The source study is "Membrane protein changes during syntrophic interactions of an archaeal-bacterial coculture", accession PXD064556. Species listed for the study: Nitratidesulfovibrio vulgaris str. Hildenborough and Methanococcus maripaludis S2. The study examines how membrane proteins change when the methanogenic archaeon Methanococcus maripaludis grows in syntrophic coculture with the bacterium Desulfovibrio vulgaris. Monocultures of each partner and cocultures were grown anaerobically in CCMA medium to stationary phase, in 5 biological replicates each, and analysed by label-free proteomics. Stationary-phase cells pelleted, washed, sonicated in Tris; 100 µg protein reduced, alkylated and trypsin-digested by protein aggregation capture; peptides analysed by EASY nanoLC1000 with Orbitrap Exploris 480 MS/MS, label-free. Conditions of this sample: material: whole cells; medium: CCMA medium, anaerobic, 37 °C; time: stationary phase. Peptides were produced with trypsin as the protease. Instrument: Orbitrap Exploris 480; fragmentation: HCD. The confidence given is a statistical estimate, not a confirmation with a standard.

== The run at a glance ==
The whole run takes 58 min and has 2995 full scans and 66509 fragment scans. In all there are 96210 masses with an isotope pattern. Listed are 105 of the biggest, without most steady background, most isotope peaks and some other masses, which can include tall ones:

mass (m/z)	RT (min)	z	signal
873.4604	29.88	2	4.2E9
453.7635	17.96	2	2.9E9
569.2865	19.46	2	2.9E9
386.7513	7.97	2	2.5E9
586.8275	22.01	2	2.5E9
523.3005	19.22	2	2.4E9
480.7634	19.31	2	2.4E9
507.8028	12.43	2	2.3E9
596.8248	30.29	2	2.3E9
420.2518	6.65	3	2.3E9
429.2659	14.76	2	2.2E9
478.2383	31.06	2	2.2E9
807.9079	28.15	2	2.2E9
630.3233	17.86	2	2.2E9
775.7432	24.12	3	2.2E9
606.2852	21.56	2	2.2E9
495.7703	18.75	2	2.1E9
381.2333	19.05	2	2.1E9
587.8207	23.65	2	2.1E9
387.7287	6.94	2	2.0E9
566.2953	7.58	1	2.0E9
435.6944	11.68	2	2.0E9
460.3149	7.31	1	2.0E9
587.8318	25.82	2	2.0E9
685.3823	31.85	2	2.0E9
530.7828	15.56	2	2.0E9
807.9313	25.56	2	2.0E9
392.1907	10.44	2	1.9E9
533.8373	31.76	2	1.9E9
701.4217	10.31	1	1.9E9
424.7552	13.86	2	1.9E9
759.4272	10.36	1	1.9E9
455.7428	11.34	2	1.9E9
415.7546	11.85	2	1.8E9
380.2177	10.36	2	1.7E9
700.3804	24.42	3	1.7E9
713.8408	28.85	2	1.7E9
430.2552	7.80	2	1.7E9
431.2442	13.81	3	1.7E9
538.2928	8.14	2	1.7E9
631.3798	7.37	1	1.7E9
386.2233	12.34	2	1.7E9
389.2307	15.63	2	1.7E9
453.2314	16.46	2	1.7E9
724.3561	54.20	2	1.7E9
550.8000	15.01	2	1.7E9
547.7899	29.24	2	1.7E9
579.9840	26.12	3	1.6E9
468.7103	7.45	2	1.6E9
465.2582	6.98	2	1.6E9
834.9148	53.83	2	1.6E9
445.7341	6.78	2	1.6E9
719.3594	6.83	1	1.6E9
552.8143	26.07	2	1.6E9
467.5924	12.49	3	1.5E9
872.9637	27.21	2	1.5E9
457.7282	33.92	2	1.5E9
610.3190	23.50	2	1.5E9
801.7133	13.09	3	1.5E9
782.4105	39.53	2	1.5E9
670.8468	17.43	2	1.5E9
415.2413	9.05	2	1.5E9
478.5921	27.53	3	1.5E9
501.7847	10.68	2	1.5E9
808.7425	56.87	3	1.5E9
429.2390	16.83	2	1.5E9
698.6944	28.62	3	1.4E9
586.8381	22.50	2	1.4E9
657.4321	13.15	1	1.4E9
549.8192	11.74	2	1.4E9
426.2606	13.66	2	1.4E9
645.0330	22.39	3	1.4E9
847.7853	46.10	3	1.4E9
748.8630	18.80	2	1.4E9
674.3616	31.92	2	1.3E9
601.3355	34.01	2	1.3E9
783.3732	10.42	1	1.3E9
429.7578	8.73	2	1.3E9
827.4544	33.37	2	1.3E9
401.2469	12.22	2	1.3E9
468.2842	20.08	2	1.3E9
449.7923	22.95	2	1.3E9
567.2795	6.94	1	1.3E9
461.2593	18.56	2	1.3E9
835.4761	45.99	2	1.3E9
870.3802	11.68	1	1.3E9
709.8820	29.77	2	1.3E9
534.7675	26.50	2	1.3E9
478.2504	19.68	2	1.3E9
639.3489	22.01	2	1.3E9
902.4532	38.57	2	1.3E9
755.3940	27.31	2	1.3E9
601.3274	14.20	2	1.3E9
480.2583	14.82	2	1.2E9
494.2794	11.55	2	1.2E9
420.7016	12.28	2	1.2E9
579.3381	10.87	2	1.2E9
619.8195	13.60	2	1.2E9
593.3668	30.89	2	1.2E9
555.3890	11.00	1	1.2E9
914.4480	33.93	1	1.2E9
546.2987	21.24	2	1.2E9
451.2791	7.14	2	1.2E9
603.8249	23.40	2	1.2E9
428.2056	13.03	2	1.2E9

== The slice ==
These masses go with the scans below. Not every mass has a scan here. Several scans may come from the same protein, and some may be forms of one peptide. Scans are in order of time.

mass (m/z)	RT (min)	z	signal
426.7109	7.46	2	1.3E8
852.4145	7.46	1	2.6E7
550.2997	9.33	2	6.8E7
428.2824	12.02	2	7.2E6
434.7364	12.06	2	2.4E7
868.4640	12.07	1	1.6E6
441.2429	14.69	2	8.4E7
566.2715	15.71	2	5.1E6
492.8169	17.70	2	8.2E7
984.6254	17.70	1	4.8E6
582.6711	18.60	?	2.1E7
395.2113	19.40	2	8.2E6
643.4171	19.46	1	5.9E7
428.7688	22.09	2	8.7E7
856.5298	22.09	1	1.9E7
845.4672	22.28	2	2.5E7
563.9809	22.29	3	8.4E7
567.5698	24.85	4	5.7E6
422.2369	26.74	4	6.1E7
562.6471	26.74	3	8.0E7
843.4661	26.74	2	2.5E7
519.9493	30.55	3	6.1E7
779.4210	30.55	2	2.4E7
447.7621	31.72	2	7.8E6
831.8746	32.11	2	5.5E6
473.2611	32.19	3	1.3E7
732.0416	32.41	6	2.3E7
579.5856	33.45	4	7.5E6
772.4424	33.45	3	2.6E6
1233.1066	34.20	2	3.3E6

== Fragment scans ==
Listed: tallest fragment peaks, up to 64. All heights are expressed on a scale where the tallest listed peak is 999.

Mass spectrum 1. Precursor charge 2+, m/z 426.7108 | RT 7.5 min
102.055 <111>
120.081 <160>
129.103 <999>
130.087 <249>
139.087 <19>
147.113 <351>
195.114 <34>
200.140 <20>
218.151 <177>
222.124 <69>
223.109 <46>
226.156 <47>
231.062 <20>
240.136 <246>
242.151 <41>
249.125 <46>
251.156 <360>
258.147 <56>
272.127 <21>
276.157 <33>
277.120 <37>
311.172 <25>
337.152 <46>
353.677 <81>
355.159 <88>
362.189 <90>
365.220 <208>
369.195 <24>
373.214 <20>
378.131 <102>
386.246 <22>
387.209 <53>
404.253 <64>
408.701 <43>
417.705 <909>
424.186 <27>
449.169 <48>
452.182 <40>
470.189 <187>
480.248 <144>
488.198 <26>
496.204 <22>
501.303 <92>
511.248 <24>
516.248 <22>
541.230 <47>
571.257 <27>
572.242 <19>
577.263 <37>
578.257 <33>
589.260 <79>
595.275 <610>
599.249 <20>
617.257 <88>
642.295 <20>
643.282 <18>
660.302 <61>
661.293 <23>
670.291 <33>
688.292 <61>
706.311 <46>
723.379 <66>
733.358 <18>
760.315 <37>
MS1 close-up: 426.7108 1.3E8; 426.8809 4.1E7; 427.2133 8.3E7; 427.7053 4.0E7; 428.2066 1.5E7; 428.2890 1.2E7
Plausible peptides:
1. EKDDFAK [98%]
Source protein: Large ribosomal subunit protein bL20 (rplT, Q728R8, Nitratidesulfovibrio vulgaris)
Peak identities:
  147.113 y1
  218.151 y2
  365.220 y3
  480.248 y4
  595.275 y5
  362.189 y6^2
  258.147 b2
  488.198 b4
  706.311 b6
  129.103 y1-18
  130.087 y1-17
  200.140 y2-18
  577.263 y5-18
  353.677 y6-17^2
  240.136 b2-18
  355.159 b3-18
  470.189 b4-18
  617.257 b5-18
  688.292 b6-18
  102.055 a1
  417.705 p-18^2
  231.062 internal DD
  378.131 internal DDF
  449.169 internal DDFA
  120.081 Imm-F

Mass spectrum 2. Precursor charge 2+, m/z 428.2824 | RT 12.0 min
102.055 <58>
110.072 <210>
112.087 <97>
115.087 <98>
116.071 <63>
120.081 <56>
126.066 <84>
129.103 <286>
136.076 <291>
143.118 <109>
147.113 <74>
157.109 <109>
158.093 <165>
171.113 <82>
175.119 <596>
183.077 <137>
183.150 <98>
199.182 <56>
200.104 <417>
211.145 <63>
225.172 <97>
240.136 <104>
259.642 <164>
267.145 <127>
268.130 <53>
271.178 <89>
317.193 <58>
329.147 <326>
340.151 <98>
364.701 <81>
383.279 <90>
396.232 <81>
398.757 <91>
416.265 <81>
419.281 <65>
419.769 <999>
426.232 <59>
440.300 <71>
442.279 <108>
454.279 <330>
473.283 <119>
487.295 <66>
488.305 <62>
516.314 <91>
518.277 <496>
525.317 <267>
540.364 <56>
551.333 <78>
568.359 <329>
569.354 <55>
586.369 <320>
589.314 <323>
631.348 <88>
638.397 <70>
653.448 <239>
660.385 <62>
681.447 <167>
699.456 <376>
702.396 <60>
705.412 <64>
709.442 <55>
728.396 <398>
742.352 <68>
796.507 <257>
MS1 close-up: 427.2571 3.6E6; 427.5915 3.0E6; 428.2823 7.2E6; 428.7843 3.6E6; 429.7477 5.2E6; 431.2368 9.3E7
Plausible peptides:
1. RIIGQLR [99%]
Source protein: Aminotransferase, DegT/DnrJ/EryC1/StrS family (DVU_0336, Q72F78, Nitratidesulfovibrio vulgaris)
Peak identities:
  175.119 y1
  416.265 y3
  473.283 y4
  586.369 y5
  699.456 y6
  383.279 b3
  440.300 b4
  568.359 b5
  681.447 b6
  157.109 y1-18
  158.093 y1-17
  271.178 y2-17
  551.333 b5-17
  540.364 a5
  653.448 a6
  419.281 p-18^2
  419.769 p-17^2
  112.087 Imm-R-17

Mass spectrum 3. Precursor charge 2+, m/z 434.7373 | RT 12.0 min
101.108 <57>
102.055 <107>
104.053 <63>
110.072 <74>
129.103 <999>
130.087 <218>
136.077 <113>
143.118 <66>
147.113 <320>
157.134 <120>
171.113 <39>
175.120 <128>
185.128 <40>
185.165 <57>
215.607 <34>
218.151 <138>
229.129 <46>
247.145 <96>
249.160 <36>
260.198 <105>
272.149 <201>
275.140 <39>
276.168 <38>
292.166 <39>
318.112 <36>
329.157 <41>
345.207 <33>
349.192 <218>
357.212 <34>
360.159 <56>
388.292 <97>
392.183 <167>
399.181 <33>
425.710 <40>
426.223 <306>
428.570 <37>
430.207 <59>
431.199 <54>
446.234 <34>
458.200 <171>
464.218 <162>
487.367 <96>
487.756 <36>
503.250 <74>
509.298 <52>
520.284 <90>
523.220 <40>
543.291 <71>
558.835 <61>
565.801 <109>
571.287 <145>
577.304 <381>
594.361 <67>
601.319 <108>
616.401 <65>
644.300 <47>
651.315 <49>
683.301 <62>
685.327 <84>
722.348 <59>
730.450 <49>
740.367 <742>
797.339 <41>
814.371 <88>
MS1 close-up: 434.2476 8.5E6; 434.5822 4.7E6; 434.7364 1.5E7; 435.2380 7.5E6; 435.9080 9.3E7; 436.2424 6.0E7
Plausible peptides:
1. KYLDMAK [99%]
Source protein: Large ribosomal subunit protein bL20 (rplT, Q728R8, Nitratidesulfovibrio vulgaris)
Peak identities:
  147.113 y1
  218.151 y2
  349.192 y3
  464.218 y4
  577.304 y5
  740.367 y6
  292.166 b2
  651.315 b5
  129.103 y1-18
  130.087 y1-17
  275.140 b2-17
  503.250 b4-17
  101.108 a1
  426.223 p-17^2
  318.112 internal DMA
  360.159 internal LDM
  392.183 internal YLD
  431.199 internal LDMA
  523.220 internal YLDM
  104.053 Imm-M
  136.077 Imm-Y
Another precursor seems to contribute: GDRELNEVKLK/3 at m/z 434.25, with y2 260.198, b3 329.157, y3 388.292, b4 458.200, b5 571.287, y5 616.401, b6 685.327, y6 730.450, b7 814.371

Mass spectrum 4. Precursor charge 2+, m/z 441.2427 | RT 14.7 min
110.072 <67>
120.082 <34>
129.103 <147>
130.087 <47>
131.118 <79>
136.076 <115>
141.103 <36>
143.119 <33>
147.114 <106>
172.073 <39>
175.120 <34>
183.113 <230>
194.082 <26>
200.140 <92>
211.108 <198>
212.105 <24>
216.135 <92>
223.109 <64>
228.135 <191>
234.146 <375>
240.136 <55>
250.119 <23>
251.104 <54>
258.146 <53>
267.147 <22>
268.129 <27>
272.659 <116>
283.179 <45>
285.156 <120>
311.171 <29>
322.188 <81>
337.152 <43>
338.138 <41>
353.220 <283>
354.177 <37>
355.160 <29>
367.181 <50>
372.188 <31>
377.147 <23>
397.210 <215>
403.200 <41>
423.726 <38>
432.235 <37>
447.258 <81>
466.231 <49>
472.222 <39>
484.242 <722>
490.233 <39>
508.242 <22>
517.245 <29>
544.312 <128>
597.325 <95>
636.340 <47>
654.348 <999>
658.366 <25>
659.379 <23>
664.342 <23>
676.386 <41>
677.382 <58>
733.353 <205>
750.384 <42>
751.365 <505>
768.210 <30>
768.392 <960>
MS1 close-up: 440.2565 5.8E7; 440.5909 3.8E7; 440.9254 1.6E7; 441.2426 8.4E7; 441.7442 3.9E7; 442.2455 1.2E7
Plausible peptides:
1. LNGLSYSK [99%]
Source protein: Large ribosomal subunit protein bL20 (rplT, Q728R8, Nitratidesulfovibrio vulgaris)
Peak identities:
  147.114 y1
  234.146 y2
  397.210 y3
  484.242 y4
  597.325 y5
  654.348 y6
  768.392 y7
  228.135 b2
  285.156 b3
  129.103 y1-18
  130.087 y1-17
  216.135 y2-18
  466.231 y4-18
  636.340 y6-18
  750.384 y7-18
  751.365 y7-17
  211.108 b2-17
  267.147 b3-18
  268.129 b3-17
  200.140 a2
  432.235 p-18^2
  172.073 internal NG
  223.109 internal SY-28
  240.136 internal GLS-18
  251.104 internal SY
  258.146 internal GLS
  338.138 internal SYS
  372.188 internal NGLS
  136.076 Imm-Y

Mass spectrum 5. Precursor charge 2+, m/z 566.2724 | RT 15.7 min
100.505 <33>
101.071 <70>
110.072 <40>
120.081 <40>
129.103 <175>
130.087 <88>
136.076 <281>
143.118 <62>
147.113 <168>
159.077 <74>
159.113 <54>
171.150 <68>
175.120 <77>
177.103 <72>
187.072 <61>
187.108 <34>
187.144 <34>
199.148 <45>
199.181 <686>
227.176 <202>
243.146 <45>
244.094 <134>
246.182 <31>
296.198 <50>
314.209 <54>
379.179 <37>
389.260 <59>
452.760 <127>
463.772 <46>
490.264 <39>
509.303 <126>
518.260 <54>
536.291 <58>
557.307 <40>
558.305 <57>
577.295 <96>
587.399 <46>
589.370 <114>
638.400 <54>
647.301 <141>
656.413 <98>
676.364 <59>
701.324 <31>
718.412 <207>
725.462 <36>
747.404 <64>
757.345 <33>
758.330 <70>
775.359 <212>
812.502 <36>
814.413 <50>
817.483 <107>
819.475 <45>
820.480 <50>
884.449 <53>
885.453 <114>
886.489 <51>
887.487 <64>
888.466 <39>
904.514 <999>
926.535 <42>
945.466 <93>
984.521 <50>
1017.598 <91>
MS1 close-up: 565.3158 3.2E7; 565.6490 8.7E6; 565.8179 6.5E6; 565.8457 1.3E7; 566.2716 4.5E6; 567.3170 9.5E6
Plausible peptides:
1. DAGLQEEVDR [99%]
Source protein: Aminotransferase, DegT/DnrJ/EryC1/StrS family (DVU_0336, Q72F78, Nitratidesulfovibrio vulgaris)
Peak identities:
  175.120 y1
  518.260 y4
  647.301 y5
  775.359 y6
  945.466 y8
  187.072 b2
  244.094 b3
  757.345 y6-18
  758.330 y6-17
  379.179 y6-18^2
  159.077 a2
  101.071 Imm-Q
Another precursor seems to contribute: IISVESINKK/2 at m/z 565.84, with y1 147.113, b2 227.176, b3 314.209, y5 589.370, y6 718.412, y7 817.483, y8 904.514, y9 1017.598

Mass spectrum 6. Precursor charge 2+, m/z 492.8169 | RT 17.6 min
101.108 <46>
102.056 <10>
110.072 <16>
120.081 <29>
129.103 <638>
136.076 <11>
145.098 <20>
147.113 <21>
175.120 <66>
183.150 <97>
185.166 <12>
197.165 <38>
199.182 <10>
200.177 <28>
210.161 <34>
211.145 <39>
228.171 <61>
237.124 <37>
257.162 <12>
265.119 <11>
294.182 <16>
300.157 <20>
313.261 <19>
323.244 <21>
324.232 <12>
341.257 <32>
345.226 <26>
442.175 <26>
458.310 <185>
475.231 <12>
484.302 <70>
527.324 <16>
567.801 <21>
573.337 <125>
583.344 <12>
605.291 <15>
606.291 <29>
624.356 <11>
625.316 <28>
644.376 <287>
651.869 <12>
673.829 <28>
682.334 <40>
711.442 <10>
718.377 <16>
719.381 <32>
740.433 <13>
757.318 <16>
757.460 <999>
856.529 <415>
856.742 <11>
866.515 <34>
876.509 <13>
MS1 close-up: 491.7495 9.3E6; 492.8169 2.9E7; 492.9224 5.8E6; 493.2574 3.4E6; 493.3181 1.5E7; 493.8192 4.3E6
Plausible peptides:
1. KVLADLAVR [99%]
Source protein: Large ribosomal subunit protein bL20 (rplT, Q728R8, Nitratidesulfovibrio vulgaris)
Peak identities:
  175.120 y1
  345.226 y3
  458.310 y4
  573.337 y5
  644.376 y6
  757.460 y7
  856.529 y8
  228.171 b2
  341.257 b3
  527.324 b5
  711.442 b7
  257.162 y2-17
  740.433 y7-17
  210.161 b2-18
  211.145 b2-17
  323.244 b3-18
  324.232 b3-17
  101.108 a1
  200.177 a2
  313.261 a3
  484.302 p-17^2
  300.157 internal LAD

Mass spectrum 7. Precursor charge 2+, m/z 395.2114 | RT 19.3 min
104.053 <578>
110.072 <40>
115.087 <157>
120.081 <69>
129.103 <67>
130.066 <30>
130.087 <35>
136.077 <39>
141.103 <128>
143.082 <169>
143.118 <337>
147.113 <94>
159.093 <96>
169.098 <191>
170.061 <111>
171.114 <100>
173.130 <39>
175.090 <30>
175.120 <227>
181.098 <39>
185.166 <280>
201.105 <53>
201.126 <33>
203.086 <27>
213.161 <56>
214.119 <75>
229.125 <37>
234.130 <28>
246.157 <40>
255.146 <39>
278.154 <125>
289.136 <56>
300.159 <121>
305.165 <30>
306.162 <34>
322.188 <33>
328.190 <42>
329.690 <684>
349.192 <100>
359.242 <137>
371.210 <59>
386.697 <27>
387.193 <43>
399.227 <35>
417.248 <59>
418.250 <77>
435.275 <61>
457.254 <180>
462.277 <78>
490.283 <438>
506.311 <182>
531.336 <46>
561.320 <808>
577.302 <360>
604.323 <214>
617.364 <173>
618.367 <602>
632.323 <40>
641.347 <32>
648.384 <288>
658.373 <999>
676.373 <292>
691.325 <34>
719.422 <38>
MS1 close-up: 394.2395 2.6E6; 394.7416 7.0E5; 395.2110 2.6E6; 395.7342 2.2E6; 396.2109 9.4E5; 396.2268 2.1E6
Plausible peptides:
1. MPAMLAR [99%]
Source protein: Aminotransferase, DegT/DnrJ/EryC1/StrS family (DVU_0336, Q72F78, Nitratidesulfovibrio vulgaris)
Peak identities:
  175.120 y1
  246.157 y2
  359.242 y3
  490.283 y4
  561.320 y5
  658.373 y6
  329.690 y6^2
  641.347 y6-17
  201.105 a2
  386.697 p-17^2
  141.103 internal PA-28
  169.098 internal PA
  175.090 internal AM-28
  203.086 internal AM
  104.053 Imm-M
Another precursor seems to contribute: AAAAAIFR/2 at m/z 395.73, with b2 143.082, b3 214.119, y2 322.188, y3 435.275, y4 506.311, y6 648.384, y7 719.422

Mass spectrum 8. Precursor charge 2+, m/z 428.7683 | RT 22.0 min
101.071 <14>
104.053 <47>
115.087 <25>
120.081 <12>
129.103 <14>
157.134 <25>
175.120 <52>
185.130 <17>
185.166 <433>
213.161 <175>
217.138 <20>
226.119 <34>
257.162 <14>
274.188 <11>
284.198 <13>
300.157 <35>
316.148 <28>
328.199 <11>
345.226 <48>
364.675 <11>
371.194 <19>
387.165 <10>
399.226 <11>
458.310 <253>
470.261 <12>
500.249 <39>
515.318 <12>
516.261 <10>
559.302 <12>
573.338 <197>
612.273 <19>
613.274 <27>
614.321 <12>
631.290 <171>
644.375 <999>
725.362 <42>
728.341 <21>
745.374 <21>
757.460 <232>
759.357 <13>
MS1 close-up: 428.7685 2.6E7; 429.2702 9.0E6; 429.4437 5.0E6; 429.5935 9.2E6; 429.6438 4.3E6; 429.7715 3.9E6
Against scan 6, this peptide measures about 128.10 Da lighter. Shared peaks include that scan's y1, y3, y4, y5, y6 and y7. Moved by the same mass: scan 6's b3 to 213.161 (b2 here), b5 to 399.226 (b4 here).
Plausible peptides:
1. VLADLAVR [99%]
Source protein: Large ribosomal subunit protein bL20 (rplT, Q728R8, Nitratidesulfovibrio vulgaris)
Peak identities:
  175.120 y1
  274.188 y2
  345.226 y3
  458.310 y4
  573.338 y5
  644.375 y6
  757.460 y7
  213.161 b2
  284.198 b3
  399.226 b4
  257.162 y2-17
  328.199 y3-17
  185.166 a2
  157.134 internal LA-28
  185.130 internal LA
  300.157 internal LAD
  371.194 internal ADLA

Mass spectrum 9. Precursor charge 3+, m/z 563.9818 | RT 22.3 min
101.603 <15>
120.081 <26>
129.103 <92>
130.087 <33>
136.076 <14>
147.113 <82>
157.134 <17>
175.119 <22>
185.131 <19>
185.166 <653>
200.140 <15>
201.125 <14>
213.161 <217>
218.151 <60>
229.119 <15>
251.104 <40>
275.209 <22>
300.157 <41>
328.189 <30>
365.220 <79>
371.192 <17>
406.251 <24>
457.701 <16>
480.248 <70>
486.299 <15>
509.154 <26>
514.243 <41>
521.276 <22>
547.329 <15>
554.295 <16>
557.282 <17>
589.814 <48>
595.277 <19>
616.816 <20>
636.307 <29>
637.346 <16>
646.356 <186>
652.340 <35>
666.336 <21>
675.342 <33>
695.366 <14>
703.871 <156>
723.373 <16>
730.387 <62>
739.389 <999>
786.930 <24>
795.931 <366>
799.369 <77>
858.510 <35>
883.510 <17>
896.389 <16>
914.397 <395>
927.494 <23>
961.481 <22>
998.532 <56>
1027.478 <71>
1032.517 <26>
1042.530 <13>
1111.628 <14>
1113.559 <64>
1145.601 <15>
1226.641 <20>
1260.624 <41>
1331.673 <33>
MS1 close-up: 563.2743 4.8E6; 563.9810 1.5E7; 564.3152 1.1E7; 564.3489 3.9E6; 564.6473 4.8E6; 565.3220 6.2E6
Compared with scan 1, the neutral mass is about 837.52 Da heavier. Recurring here: that scan's y1, y2, y3, y4 and y5.
Plausible peptides:
1. VLADLAVREKDDFAK [99%]
Source protein: Large ribosomal subunit protein bL20 (rplT, Q728R8, Nitratidesulfovibrio vulgaris)
Peak identities:
  147.113 y1
  218.151 y2
  365.220 y3
  480.248 y4
  595.277 y5
  723.373 y6
  554.295 y9^2
  589.814 y10^2
  646.356 y11^2
  703.871 y12^2
  739.389 y13^2
  795.931 y14^2
  213.161 b2
  129.103 y1-18
  130.087 y1-17
  200.140 y2-18
  201.125 y2-17
  637.346 y11-18^2
  730.387 y13-18^2
  786.930 y14-18^2
  185.166 a2
  157.134 internal LA-28
  185.131 internal LA
  229.119 internal DL
  300.157 internal LAD
  371.192 internal ADLA
  120.081 Imm-F

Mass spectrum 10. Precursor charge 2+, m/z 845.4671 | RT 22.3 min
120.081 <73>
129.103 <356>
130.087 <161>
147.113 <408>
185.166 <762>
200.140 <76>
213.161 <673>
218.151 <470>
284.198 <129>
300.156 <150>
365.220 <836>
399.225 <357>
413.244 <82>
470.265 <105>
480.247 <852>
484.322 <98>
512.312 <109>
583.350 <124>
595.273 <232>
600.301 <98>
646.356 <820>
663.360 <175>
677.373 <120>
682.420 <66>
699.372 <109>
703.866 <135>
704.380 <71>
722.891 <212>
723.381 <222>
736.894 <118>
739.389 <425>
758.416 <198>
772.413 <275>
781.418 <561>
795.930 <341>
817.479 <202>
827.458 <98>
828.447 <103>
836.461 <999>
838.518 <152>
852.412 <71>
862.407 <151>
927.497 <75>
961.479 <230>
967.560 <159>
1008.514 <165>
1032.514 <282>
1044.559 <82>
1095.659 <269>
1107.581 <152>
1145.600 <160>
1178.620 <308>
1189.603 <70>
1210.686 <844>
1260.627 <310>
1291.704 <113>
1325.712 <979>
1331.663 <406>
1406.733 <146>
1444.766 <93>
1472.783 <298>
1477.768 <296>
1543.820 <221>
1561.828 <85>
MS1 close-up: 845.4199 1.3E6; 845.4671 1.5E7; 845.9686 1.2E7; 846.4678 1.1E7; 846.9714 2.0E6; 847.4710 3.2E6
The same neutral mass as scan 9, at another charge and at about the same time. The peaks in common include that scan's y2, y3, y4, y5, y11^2, y12^2, y13^2 and y14^2.
Plausible peptides:
1. VLADLAVREKDDFAK [99%]
Source protein: Large ribosomal subunit protein bL20 (rplT, Q728R8, Nitratidesulfovibrio vulgaris)
Peak identities:
  147.113 y1
  218.151 y2
  365.220 y3
  480.247 y4
  595.273 y5
  852.412 y7
  1008.514 y8
  1107.581 y9
  1178.620 y10
  1291.704 y11
  646.356 y11^2
  1406.733 y12
  703.866 y12^2
  1477.768 y13
  739.389 y13^2
  795.930 y14^2
  213.161 b2
  284.198 b3
  399.225 b4
  512.312 b5
  583.350 b6
  682.420 b7
  838.518 b8
  967.560 b9
  1095.659 b10
  1210.686 b11
  1325.712 b12
  663.360 b12^2
  1472.783 b13
  736.894 b13^2
  1543.820 b14
  772.413 b14^2
  129.103 y1-18
  130.087 y1-17
  200.140 y2-18
  185.166 a2
  836.461 p-18^2
  300.156 internal LAD
  413.244 internal LADL
  120.081 Imm-F

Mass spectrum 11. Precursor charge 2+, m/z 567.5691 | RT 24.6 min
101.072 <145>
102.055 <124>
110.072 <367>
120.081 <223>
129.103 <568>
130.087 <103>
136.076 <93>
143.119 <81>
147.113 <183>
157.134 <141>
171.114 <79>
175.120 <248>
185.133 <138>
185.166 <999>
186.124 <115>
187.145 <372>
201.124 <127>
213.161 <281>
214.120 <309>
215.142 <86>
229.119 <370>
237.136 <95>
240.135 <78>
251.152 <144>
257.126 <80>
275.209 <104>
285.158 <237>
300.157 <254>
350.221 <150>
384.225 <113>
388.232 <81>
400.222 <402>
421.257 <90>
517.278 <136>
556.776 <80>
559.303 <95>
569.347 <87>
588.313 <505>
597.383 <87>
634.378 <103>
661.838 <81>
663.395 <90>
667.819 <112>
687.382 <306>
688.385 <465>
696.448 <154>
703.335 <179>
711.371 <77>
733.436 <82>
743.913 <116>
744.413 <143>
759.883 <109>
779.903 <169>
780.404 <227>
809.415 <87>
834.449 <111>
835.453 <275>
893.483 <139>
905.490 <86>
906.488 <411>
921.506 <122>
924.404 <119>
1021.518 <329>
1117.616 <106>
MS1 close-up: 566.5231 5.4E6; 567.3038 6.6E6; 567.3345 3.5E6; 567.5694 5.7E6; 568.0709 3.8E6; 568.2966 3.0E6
Plausible peptides: no peptide assigned

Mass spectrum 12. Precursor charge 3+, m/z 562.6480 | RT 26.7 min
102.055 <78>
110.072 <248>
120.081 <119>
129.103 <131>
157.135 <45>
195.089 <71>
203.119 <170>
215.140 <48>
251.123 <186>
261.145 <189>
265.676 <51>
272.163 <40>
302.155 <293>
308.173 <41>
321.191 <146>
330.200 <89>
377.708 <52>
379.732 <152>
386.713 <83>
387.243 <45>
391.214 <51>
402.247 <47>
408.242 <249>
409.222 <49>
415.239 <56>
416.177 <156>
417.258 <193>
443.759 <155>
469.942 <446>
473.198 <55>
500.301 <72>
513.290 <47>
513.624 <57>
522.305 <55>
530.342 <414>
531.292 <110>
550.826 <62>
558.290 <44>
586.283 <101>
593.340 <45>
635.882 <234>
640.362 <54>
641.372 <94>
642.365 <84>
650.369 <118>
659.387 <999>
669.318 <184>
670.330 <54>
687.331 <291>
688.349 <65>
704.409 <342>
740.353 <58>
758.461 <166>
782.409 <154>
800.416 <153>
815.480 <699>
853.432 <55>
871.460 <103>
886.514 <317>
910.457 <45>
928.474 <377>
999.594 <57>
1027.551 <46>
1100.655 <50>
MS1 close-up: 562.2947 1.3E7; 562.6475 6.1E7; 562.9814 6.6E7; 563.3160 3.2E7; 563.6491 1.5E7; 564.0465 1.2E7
Plausible peptides:
1. FMHGLTLAGVELNRK [99%]
Source protein: Large ribosomal subunit protein bL20 (rplT, Q728R8, Nitratidesulfovibrio vulgaris)
Peak identities:
  417.258 y3
  530.342 y4
  265.676 y4^2
  659.387 y5
  330.200 y5^2
  758.461 y6
  379.732 y6^2
  815.480 y7
  408.242 y7^2
  886.514 y8
  443.759 y8^2
  999.594 y9
  500.301 y9^2
  1100.655 y10
  550.826 y10^2
  635.882 y12^2
  704.409 y13^2
  469.942 y13^3
  513.624 y14^3
  416.177 b3
  473.198 b4
  586.283 b5
  687.331 b6
  800.416 b7
  871.460 b8
  928.474 b9
  1027.551 b10
  129.103 y1-18
  641.372 y5-18
  642.365 y5-17
  321.191 y5-18^2
  669.318 b6-18
  782.409 b7-18
  910.457 b9-18
  251.123 a2
  558.290 a5
  195.089 internal HG
  215.140 internal LT
  272.163 internal GLT
  308.173 internal HGL
  409.222 internal HGLT
  102.055 Imm-E
  110.072 Imm-H
  120.081 Imm-F

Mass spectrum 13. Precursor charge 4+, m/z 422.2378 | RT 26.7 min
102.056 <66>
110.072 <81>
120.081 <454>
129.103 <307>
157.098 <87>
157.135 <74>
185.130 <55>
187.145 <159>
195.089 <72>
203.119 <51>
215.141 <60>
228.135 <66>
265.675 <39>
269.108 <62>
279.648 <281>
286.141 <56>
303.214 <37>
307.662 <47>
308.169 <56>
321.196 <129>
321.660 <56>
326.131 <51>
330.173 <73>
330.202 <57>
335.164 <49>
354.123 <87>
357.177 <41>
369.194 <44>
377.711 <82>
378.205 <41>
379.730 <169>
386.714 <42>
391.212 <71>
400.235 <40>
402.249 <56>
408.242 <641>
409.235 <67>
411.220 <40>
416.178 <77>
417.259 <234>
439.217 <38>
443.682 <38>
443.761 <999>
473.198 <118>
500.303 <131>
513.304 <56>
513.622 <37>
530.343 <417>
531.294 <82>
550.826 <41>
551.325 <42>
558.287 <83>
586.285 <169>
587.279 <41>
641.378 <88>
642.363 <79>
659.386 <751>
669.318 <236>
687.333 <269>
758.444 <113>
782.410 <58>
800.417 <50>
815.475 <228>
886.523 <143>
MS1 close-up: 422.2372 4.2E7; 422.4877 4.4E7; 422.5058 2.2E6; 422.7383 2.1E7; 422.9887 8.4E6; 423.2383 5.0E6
Same neutral mass as scan 12, at another charge and at about the same time. The peaks in common include that scan's y5, y6^2, y7, y7^2, y8^2, y9^2, y10^2 and y14^3.
Plausible peptides:
1. FMHGLTLAGVELNRK [99%]
Source protein: Large ribosomal subunit protein bL20 (rplT, Q728R8, Nitratidesulfovibrio vulgaris)
Peak identities:
  303.214 y2
  417.259 y3
  530.343 y4
  265.675 y4^2
  659.386 y5
  379.730 y6^2
  815.475 y7
  408.242 y7^2
  443.761 y8^2
  500.303 y9^2
  550.826 y10^2
  513.622 y14^3
  416.178 b3
  473.198 b4
  586.285 b5
  687.333 b6
  800.417 b7
  129.103 y1-18
  400.235 y3-17
  641.378 y5-18
  642.363 y5-17
  669.318 b6-18
  335.164 b6-18^2
  782.410 b7-18
  558.287 a5
  157.098 internal GV
  157.135 internal LA-28
  185.130 internal LA
  187.145 internal LT-28
  195.089 internal HG
  215.141 internal LT
  228.135 internal LN
  269.108 internal MH
  286.141 internal GVE
  326.131 internal MHG
  357.177 internal ELN
  439.217 internal MHGL
  102.056 Imm-E
  110.072 Imm-H
  120.081 Imm-F
  551.325 y10^2 M+1

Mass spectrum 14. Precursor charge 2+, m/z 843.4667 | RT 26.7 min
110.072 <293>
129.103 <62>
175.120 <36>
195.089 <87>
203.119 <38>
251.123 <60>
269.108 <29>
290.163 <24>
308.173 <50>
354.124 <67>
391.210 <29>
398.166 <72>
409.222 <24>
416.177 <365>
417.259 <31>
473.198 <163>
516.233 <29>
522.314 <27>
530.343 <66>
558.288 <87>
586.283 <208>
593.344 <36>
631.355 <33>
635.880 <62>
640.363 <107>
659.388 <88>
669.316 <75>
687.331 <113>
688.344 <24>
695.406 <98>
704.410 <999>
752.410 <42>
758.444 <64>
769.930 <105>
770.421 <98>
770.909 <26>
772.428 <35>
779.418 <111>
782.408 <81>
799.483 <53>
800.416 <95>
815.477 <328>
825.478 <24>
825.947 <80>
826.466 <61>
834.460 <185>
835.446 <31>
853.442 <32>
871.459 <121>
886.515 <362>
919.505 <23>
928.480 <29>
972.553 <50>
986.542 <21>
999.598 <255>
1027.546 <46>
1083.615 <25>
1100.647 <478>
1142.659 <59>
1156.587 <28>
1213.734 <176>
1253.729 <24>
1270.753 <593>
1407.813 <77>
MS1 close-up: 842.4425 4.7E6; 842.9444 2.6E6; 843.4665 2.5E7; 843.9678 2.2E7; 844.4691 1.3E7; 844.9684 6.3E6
Same neutral mass as scan 13, at another charge and at about the same time. Shared peaks include scan 13's b4, b5, b6, b7, y3, y4, y5 and y7.
Plausible peptides:
1. FMHGLTLAGVELNRK [99%]
Source protein: Large ribosomal subunit protein bL20 (rplT, Q728R8, Nitratidesulfovibrio vulgaris)
Peak identities:
  417.259 y3
  530.343 y4
  659.388 y5
  815.477 y7
  886.515 y8
  999.598 y9
  1100.647 y10
  1213.734 y11
  1270.753 y12
  635.880 y12^2
  1407.813 y13
  704.410 y13^2
  769.930 y14^2
  416.177 b3
  473.198 b4
  586.283 b5
  687.331 b6
  800.416 b7
  871.459 b8
  928.480 b9
  1027.546 b10
  1156.587 b11
  129.103 y1-18
  1083.615 y10-17
  1253.729 y12-17
  695.406 y13-18^2
  398.166 b3-18
  669.316 b6-18
  782.408 b7-18
  853.442 b8-18
  251.123 a2
  558.288 a5
  834.460 p-18^2
  195.089 internal HG
  269.108 internal MH
  308.173 internal HGL
  409.222 internal HGLT
  110.072 Imm-H

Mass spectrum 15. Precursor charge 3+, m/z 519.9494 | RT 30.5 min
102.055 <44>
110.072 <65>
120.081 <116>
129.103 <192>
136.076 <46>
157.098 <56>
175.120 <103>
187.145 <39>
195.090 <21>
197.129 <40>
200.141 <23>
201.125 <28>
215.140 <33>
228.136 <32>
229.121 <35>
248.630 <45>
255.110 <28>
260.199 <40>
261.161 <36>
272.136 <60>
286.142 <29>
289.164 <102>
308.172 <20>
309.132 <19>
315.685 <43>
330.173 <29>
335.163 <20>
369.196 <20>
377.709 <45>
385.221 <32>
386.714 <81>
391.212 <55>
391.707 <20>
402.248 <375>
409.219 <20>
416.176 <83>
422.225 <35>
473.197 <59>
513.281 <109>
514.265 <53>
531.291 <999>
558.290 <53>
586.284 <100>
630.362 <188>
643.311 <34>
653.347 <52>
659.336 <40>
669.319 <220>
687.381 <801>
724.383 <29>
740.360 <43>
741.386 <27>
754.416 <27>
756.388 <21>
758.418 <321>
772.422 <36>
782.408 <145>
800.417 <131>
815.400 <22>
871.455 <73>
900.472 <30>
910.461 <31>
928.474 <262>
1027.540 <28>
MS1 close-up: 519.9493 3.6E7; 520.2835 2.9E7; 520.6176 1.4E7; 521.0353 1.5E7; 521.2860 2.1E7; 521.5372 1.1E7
Compared with scan 14, the neutral mass is about 128.09 Da lighter. Recurring here: that scan's b3, b4, b5, b7, b8, b9 and b10. Moved by the same mass: scan 14's y3 to 289.164 (y2 here), y4 to 402.248 (y3 here), y5 to 531.291 (y4 here), y7 to 687.381 (y6 here), y8 to 758.418 (y7 here).
Plausible peptides:
1. FMHGLTLAGVELNR [99%]
Source protein: Large ribosomal subunit protein bL20 (rplT, Q728R8, Nitratidesulfovibrio vulgaris)
Peak identities:
  175.120 y1
  289.164 y2
  402.248 y3
  531.291 y4
  630.362 y5
  315.685 y5^2
  687.381 y6
  758.418 y7
  416.176 b3
  473.197 b4
  586.284 b5
  800.417 b7
  871.455 b8
  928.474 b9
  1027.540 b10
  272.136 y2-17
  385.221 y3-17
  513.281 y4-18
  741.386 y7-17
  669.319 b6-18
  335.163 b6-18^2
  782.408 b7-18
  391.707 b7-18^2
  910.461 b9-18
  558.290 a5
  772.422 a7
  129.103 internal GV-28
  157.098 internal GV
  187.145 internal LT-28
  195.090 internal HG
  197.129 internal LT-18
  200.141 internal LN-28
  201.125 internal VE-28
  215.140 internal LT
  228.136 internal LN
  229.121 internal VE
  286.142 internal GVE
  308.172 internal HGL
  409.219 internal HGLT
  102.055 Imm-E
  110.072 Imm-H
  120.081 Imm-F

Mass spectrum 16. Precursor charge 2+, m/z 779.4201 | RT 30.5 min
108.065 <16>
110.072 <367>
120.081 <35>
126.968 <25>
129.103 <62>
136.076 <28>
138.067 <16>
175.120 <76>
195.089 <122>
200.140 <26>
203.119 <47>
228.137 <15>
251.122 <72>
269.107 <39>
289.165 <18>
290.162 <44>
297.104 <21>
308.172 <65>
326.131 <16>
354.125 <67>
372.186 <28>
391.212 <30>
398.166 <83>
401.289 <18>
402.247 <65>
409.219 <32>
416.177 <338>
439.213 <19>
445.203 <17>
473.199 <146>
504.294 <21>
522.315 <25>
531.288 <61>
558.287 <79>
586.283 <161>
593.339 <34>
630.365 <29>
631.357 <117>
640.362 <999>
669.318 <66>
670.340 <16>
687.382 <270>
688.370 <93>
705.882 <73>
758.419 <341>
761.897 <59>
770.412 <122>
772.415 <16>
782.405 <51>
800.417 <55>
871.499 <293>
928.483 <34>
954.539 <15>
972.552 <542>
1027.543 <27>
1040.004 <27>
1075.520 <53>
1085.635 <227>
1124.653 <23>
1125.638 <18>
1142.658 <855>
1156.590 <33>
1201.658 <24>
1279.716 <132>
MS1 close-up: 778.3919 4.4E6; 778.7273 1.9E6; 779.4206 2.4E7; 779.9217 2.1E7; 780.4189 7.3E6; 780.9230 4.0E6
The same neutral mass as scan 15, in a different charge state and at about the same time. Recurring here: that scan's b10, y1, y2, y3, y4, y5, y6 and y7.
Plausible peptides:
1. FMHGLTLAGVELNR [99%]
Source protein: Large ribosomal subunit protein bL20 (rplT, Q728R8, Nitratidesulfovibrio vulgaris)
Peak identities:
  175.120 y1
  289.165 y2
  402.247 y3
  531.288 y4
  630.365 y5
  687.382 y6
  758.419 y7
  871.499 y8
  972.552 y9
  1085.635 y10
  1142.658 y11
  1279.716 y12
  640.362 y12^2
  705.882 y13^2
  416.177 b3
  473.199 b4
  586.283 b5
  800.417 b7
  928.483 b9
  1027.543 b10
  1156.590 b11
  954.539 y9-18
  1124.653 y11-18
  1125.638 y11-17
  631.357 y12-18^2
  398.166 b3-18
  669.318 b6-18
  782.405 b7-18
  251.122 a2
  445.203 a4
  558.287 a5
  772.415 a7
  770.412 p-18^2
  195.089 internal HG
  200.140 internal LN-28
  228.137 internal LN
  269.107 internal MH
  308.172 internal HGL
  326.131 internal MHG
  409.219 internal HGLT
  439.213 internal MHGL
  110.072 Imm-H
  120.081 Imm-F

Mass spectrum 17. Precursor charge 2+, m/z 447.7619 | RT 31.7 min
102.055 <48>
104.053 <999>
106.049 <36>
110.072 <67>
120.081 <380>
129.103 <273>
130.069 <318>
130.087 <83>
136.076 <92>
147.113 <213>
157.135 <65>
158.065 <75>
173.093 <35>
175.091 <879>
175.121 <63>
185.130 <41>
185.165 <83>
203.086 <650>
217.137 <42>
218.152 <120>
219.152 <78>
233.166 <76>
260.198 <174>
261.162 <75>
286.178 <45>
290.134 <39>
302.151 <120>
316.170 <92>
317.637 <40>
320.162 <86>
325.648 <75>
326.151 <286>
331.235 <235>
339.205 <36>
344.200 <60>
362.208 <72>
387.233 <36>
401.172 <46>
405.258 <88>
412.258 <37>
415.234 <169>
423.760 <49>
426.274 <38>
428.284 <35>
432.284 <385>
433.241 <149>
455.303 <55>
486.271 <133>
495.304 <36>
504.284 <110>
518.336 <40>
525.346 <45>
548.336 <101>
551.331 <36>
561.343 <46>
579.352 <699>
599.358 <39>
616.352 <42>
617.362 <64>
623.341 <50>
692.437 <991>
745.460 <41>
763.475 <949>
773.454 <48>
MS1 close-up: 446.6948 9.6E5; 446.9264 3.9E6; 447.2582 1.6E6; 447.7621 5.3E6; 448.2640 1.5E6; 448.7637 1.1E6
Plausible peptides:
1. MALFTALK [99%]
Source protein: Aminotransferase, DegT/DnrJ/EryC1/StrS family (DVU_0336, Q72F78, Nitratidesulfovibrio vulgaris)
Peak identities:
  147.113 y1
  260.198 y2
  331.235 y3
  432.284 y4
  579.352 y5
  692.437 y6
  763.475 y7
  203.086 b2
  316.170 b3
  129.103 y1-18
  130.087 y1-17
  561.343 y5-18
  745.460 y7-18
  175.091 a2
  157.135 internal AL-28
  173.093 internal TA
  185.130 internal AL
  233.166 internal LF-28
  261.162 internal LF
  286.178 internal TAL
  302.151 internal FTA-18
  320.162 internal FTA
  344.200 internal LFT-18
  362.208 internal LFT
  104.053 Imm-M
  120.081 Imm-F

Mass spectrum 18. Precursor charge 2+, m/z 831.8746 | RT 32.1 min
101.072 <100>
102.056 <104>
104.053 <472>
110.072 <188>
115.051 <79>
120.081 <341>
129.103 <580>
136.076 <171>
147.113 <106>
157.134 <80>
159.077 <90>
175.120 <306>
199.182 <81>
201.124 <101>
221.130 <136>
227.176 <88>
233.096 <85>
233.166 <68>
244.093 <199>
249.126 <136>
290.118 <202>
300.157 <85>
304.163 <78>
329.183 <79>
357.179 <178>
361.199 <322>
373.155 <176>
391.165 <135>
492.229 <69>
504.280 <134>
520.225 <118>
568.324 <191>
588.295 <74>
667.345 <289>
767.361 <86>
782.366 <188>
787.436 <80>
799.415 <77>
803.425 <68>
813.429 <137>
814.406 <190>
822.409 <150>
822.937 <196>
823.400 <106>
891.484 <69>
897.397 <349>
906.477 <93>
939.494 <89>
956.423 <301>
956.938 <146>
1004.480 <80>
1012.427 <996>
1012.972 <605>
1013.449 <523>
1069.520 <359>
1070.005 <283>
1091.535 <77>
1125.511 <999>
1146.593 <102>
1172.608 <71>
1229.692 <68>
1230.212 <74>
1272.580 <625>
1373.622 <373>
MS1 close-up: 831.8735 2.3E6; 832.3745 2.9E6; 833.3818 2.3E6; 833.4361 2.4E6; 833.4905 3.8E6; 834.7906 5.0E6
Plausible peptides:
1. TGMTFLDDDYTVER [99%]
Source protein: Aminotransferase, DegT/DnrJ/EryC1/StrS family (DVU_0336, Q72F78, Nitratidesulfovibrio vulgaris)
Peak identities:
  175.120 y1
  304.163 y2
  504.280 y4
  667.345 y5
  782.366 y6
  897.397 y7
  1012.427 y8
  1125.511 y9
  1272.580 y10
  1373.622 y11
  159.077 b2
  290.118 b3
  391.165 b4
  373.155 b4-18
  520.225 b5-18
  201.124 internal TV
  221.130 internal TF-28
  233.096 internal MT
  249.126 internal TF
  102.056 Imm-E
  104.053 Imm-M
  120.081 Imm-F
  136.076 Imm-Y

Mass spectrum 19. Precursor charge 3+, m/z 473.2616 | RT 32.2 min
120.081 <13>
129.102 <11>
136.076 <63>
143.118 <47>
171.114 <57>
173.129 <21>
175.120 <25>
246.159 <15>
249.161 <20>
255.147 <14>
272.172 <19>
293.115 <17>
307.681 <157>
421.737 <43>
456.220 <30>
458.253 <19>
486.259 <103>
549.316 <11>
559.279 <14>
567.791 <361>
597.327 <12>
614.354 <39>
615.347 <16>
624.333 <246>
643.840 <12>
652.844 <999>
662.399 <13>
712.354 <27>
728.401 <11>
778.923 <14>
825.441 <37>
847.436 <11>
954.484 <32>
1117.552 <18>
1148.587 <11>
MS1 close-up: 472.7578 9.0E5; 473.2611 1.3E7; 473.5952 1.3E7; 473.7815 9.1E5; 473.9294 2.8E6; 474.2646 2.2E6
Plausible peptides:
1. LGLYELDRWPR [99%]
Source protein: Aminotransferase, DegT/DnrJ/EryC1/StrS family (DVU_0336, Q72F78, Nitratidesulfovibrio vulgaris)
Peak identities:
  175.120 y1
  272.172 y2
  458.253 y3
  614.354 y4
  307.681 y4^2
  421.737 y6^2
  486.259 y7^2
  567.791 y8^2
  624.333 y9^2
  652.844 y10^2
  171.114 b2
  255.147 y2-17
  597.327 y4-17
  712.354 y5-17
  825.441 y6-17
  954.484 y7-17
  1117.552 y8-17
  559.279 y8-17^2
  643.840 y10-18^2
  143.118 a2
  293.115 internal YE
  136.076 Imm-Y

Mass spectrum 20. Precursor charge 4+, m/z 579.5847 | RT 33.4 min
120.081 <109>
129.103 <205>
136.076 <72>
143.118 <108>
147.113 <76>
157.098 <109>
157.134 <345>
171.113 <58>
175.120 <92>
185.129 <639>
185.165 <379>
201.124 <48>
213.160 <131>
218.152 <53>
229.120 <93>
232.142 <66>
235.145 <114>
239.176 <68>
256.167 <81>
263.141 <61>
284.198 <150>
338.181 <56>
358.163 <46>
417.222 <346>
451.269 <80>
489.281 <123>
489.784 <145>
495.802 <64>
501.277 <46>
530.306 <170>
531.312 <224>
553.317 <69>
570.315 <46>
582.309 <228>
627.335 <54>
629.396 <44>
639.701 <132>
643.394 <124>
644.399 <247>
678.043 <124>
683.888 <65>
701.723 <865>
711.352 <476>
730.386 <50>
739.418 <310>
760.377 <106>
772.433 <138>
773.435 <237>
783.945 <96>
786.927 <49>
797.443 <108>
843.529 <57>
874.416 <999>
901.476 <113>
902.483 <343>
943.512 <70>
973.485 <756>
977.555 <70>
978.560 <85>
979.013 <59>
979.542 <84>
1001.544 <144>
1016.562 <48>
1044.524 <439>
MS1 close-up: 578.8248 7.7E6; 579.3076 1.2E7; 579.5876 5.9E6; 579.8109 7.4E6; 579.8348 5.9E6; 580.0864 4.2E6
Relative to scan 9, the neutral mass is about 625.39 Da heavier. The peaks in common include that scan's b2, y1 and y2. Moved by the same mass, divided by the ion's charge: that scan's y12^2 to 1016.562 (y18^2 here).
Plausible peptides:
1. VLADLAVREKDDFAKIAELAK [99%]
Source protein: Large ribosomal subunit protein bL20 (rplT, Q728R8, Nitratidesulfovibrio vulgaris)
Peak identities:
  147.113 y1
  218.152 y2
  531.312 y5
  644.399 y6
  843.529 y8
  495.802 y9^2
  553.317 y10^2
  639.701 y17^3
  1016.562 y18^2
  678.043 y18^3
  701.723 y19^3
  739.418 y20^3
  213.160 b2
  284.198 b3
  129.103 y1-18
  201.124 y2-17
  185.165 a2
  120.081 Imm-F
Another precursor seems to contribute: GVVEELLGQGR/2 at m/z 578.82, with b2 157.098, y1 175.120, y2 232.142, b3 256.167, y4 417.222, y5 530.306, b6 627.335, y6 643.394, y7 772.433, b8 797.443, y8 901.476

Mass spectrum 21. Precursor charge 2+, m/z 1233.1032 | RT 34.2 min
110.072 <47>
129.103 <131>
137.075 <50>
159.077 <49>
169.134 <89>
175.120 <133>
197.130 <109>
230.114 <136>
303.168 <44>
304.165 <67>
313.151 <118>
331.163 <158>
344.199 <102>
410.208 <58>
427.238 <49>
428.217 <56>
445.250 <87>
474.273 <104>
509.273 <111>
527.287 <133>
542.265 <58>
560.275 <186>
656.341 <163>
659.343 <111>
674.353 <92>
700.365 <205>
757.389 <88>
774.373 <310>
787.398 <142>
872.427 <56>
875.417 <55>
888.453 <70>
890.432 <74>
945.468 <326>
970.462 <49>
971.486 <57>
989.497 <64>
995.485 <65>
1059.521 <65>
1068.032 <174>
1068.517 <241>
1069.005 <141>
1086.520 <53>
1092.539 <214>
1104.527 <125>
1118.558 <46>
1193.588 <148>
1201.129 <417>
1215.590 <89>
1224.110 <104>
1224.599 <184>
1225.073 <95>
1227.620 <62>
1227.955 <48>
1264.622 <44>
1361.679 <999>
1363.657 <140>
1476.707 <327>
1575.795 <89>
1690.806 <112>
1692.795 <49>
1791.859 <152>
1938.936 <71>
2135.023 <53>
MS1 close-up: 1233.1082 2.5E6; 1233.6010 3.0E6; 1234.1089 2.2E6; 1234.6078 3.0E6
Plausible peptides:
1. TGATPVFTDVDPATFGTSPEAVER [99%]
Source protein: Aminotransferase, DegT/DnrJ/EryC1/StrS family (DVU_0336, Q72F78, Nitratidesulfovibrio vulgaris)
Peak identities:
  175.120 y1
  304.165 y2
  474.273 y4
  700.365 y6
  787.398 y7
  888.453 y8
  945.468 y9
  1092.539 y10
  1193.588 y11
  1264.622 y12
  1361.679 y13
  1476.707 y14
  1575.795 y15
  1690.806 y16
  1791.859 y17
  1938.936 y18
  2135.023 y20
  1068.032 y20^2
  1118.558 y21^2
  159.077 b2
  230.114 b3
  331.163 b4
  428.217 b5
  527.287 b6
  674.353 b7
  890.432 b9
  989.497 b10
  1104.527 b11
  1059.521 y20-17^2
  313.151 b4-18
  410.208 b5-18
  509.273 b6-18
  656.341 b7-18
  757.389 b8-18
  872.427 b9-18
  971.486 b10-18
  1086.520 b11-18
  303.168 a4
  1224.110 p-18^2
  1224.599 p-17^2
  169.134 internal PV-28
  197.130 internal PV
  344.199 internal PVF
  445.250 internal TPVF
  560.275 internal PVFTD
  659.343 internal PVFTDV

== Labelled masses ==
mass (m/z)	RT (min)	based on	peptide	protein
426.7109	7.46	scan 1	EKDDFAK	rplT
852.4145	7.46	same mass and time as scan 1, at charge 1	EKDDFAK	rplT
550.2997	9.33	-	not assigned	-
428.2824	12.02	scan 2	RIIGQLR	Aminotransferase, DegT/DnrJ/EryC1/StrS family (Q72F78)
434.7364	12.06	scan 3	KYLDMAK	rplT
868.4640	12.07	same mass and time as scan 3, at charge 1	KYLDMAK	rplT
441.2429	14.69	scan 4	LNGLSYSK	rplT
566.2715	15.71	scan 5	DAGLQEEVDR	Aminotransferase, DegT/DnrJ/EryC1/StrS family (Q72F78)
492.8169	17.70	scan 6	KVLADLAVR	rplT
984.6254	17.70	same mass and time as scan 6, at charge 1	KVLADLAVR	rplT
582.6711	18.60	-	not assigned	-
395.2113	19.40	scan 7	MPAMLAR	Aminotransferase, DegT/DnrJ/EryC1/StrS family (Q72F78)
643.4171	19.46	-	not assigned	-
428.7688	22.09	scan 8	VLADLAVR	rplT
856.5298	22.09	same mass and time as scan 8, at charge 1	VLADLAVR	rplT
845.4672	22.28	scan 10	VLADLAVREKDDFAK	rplT
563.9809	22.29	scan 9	VLADLAVREKDDFAK	rplT
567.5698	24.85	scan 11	not assigned	-
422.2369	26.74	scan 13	FMHGLTLAGVELNRK	rplT
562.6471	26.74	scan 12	FMHGLTLAGVELNRK	rplT
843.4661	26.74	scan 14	FMHGLTLAGVELNRK	rplT
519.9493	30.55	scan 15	FMHGLTLAGVELNR	rplT
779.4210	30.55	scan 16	FMHGLTLAGVELNR	rplT
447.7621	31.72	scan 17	MALFTALK	Aminotransferase, DegT/DnrJ/EryC1/StrS family (Q72F78)
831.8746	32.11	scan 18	TGMTFLDDDYTVER	Aminotransferase, DegT/DnrJ/EryC1/StrS family (Q72F78)
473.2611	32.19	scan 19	LGLYELDRWPR	Aminotransferase, DegT/DnrJ/EryC1/StrS family (Q72F78)
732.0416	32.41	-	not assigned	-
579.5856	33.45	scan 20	VLADLAVREKDDFAKIAELAK	rplT
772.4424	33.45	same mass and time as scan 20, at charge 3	VLADLAVREKDDFAKIAELAK	rplT
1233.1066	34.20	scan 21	TGATPVFTDVDPATFGTSPEAVER	Aminotransferase, DegT/DnrJ/EryC1/StrS family (Q72F78)

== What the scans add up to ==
- Scans 1, 3, 4, 6, 8, 9, 10, 12, 13, 14, 15, 16 and 20: 9 peptides of Large ribosomal subunit protein bL20 (rplT, Q728R8, Nitratidesulfovibrio vulgaris). These scans cover residues 15-21 and 70-113 of its 117 residues.
- Scans 2, 5, 7, 17, 18, 19 and 21: 7 peptides of Aminotransferase, DegT/DnrJ/EryC1/StrS family (DVU_0336, Q72F78, Nitratidesulfovibrio vulgaris). These scans cover residues 81-88, 115-138, 219-228, 243-249, 279-292 and 302-319 of its 446 residues.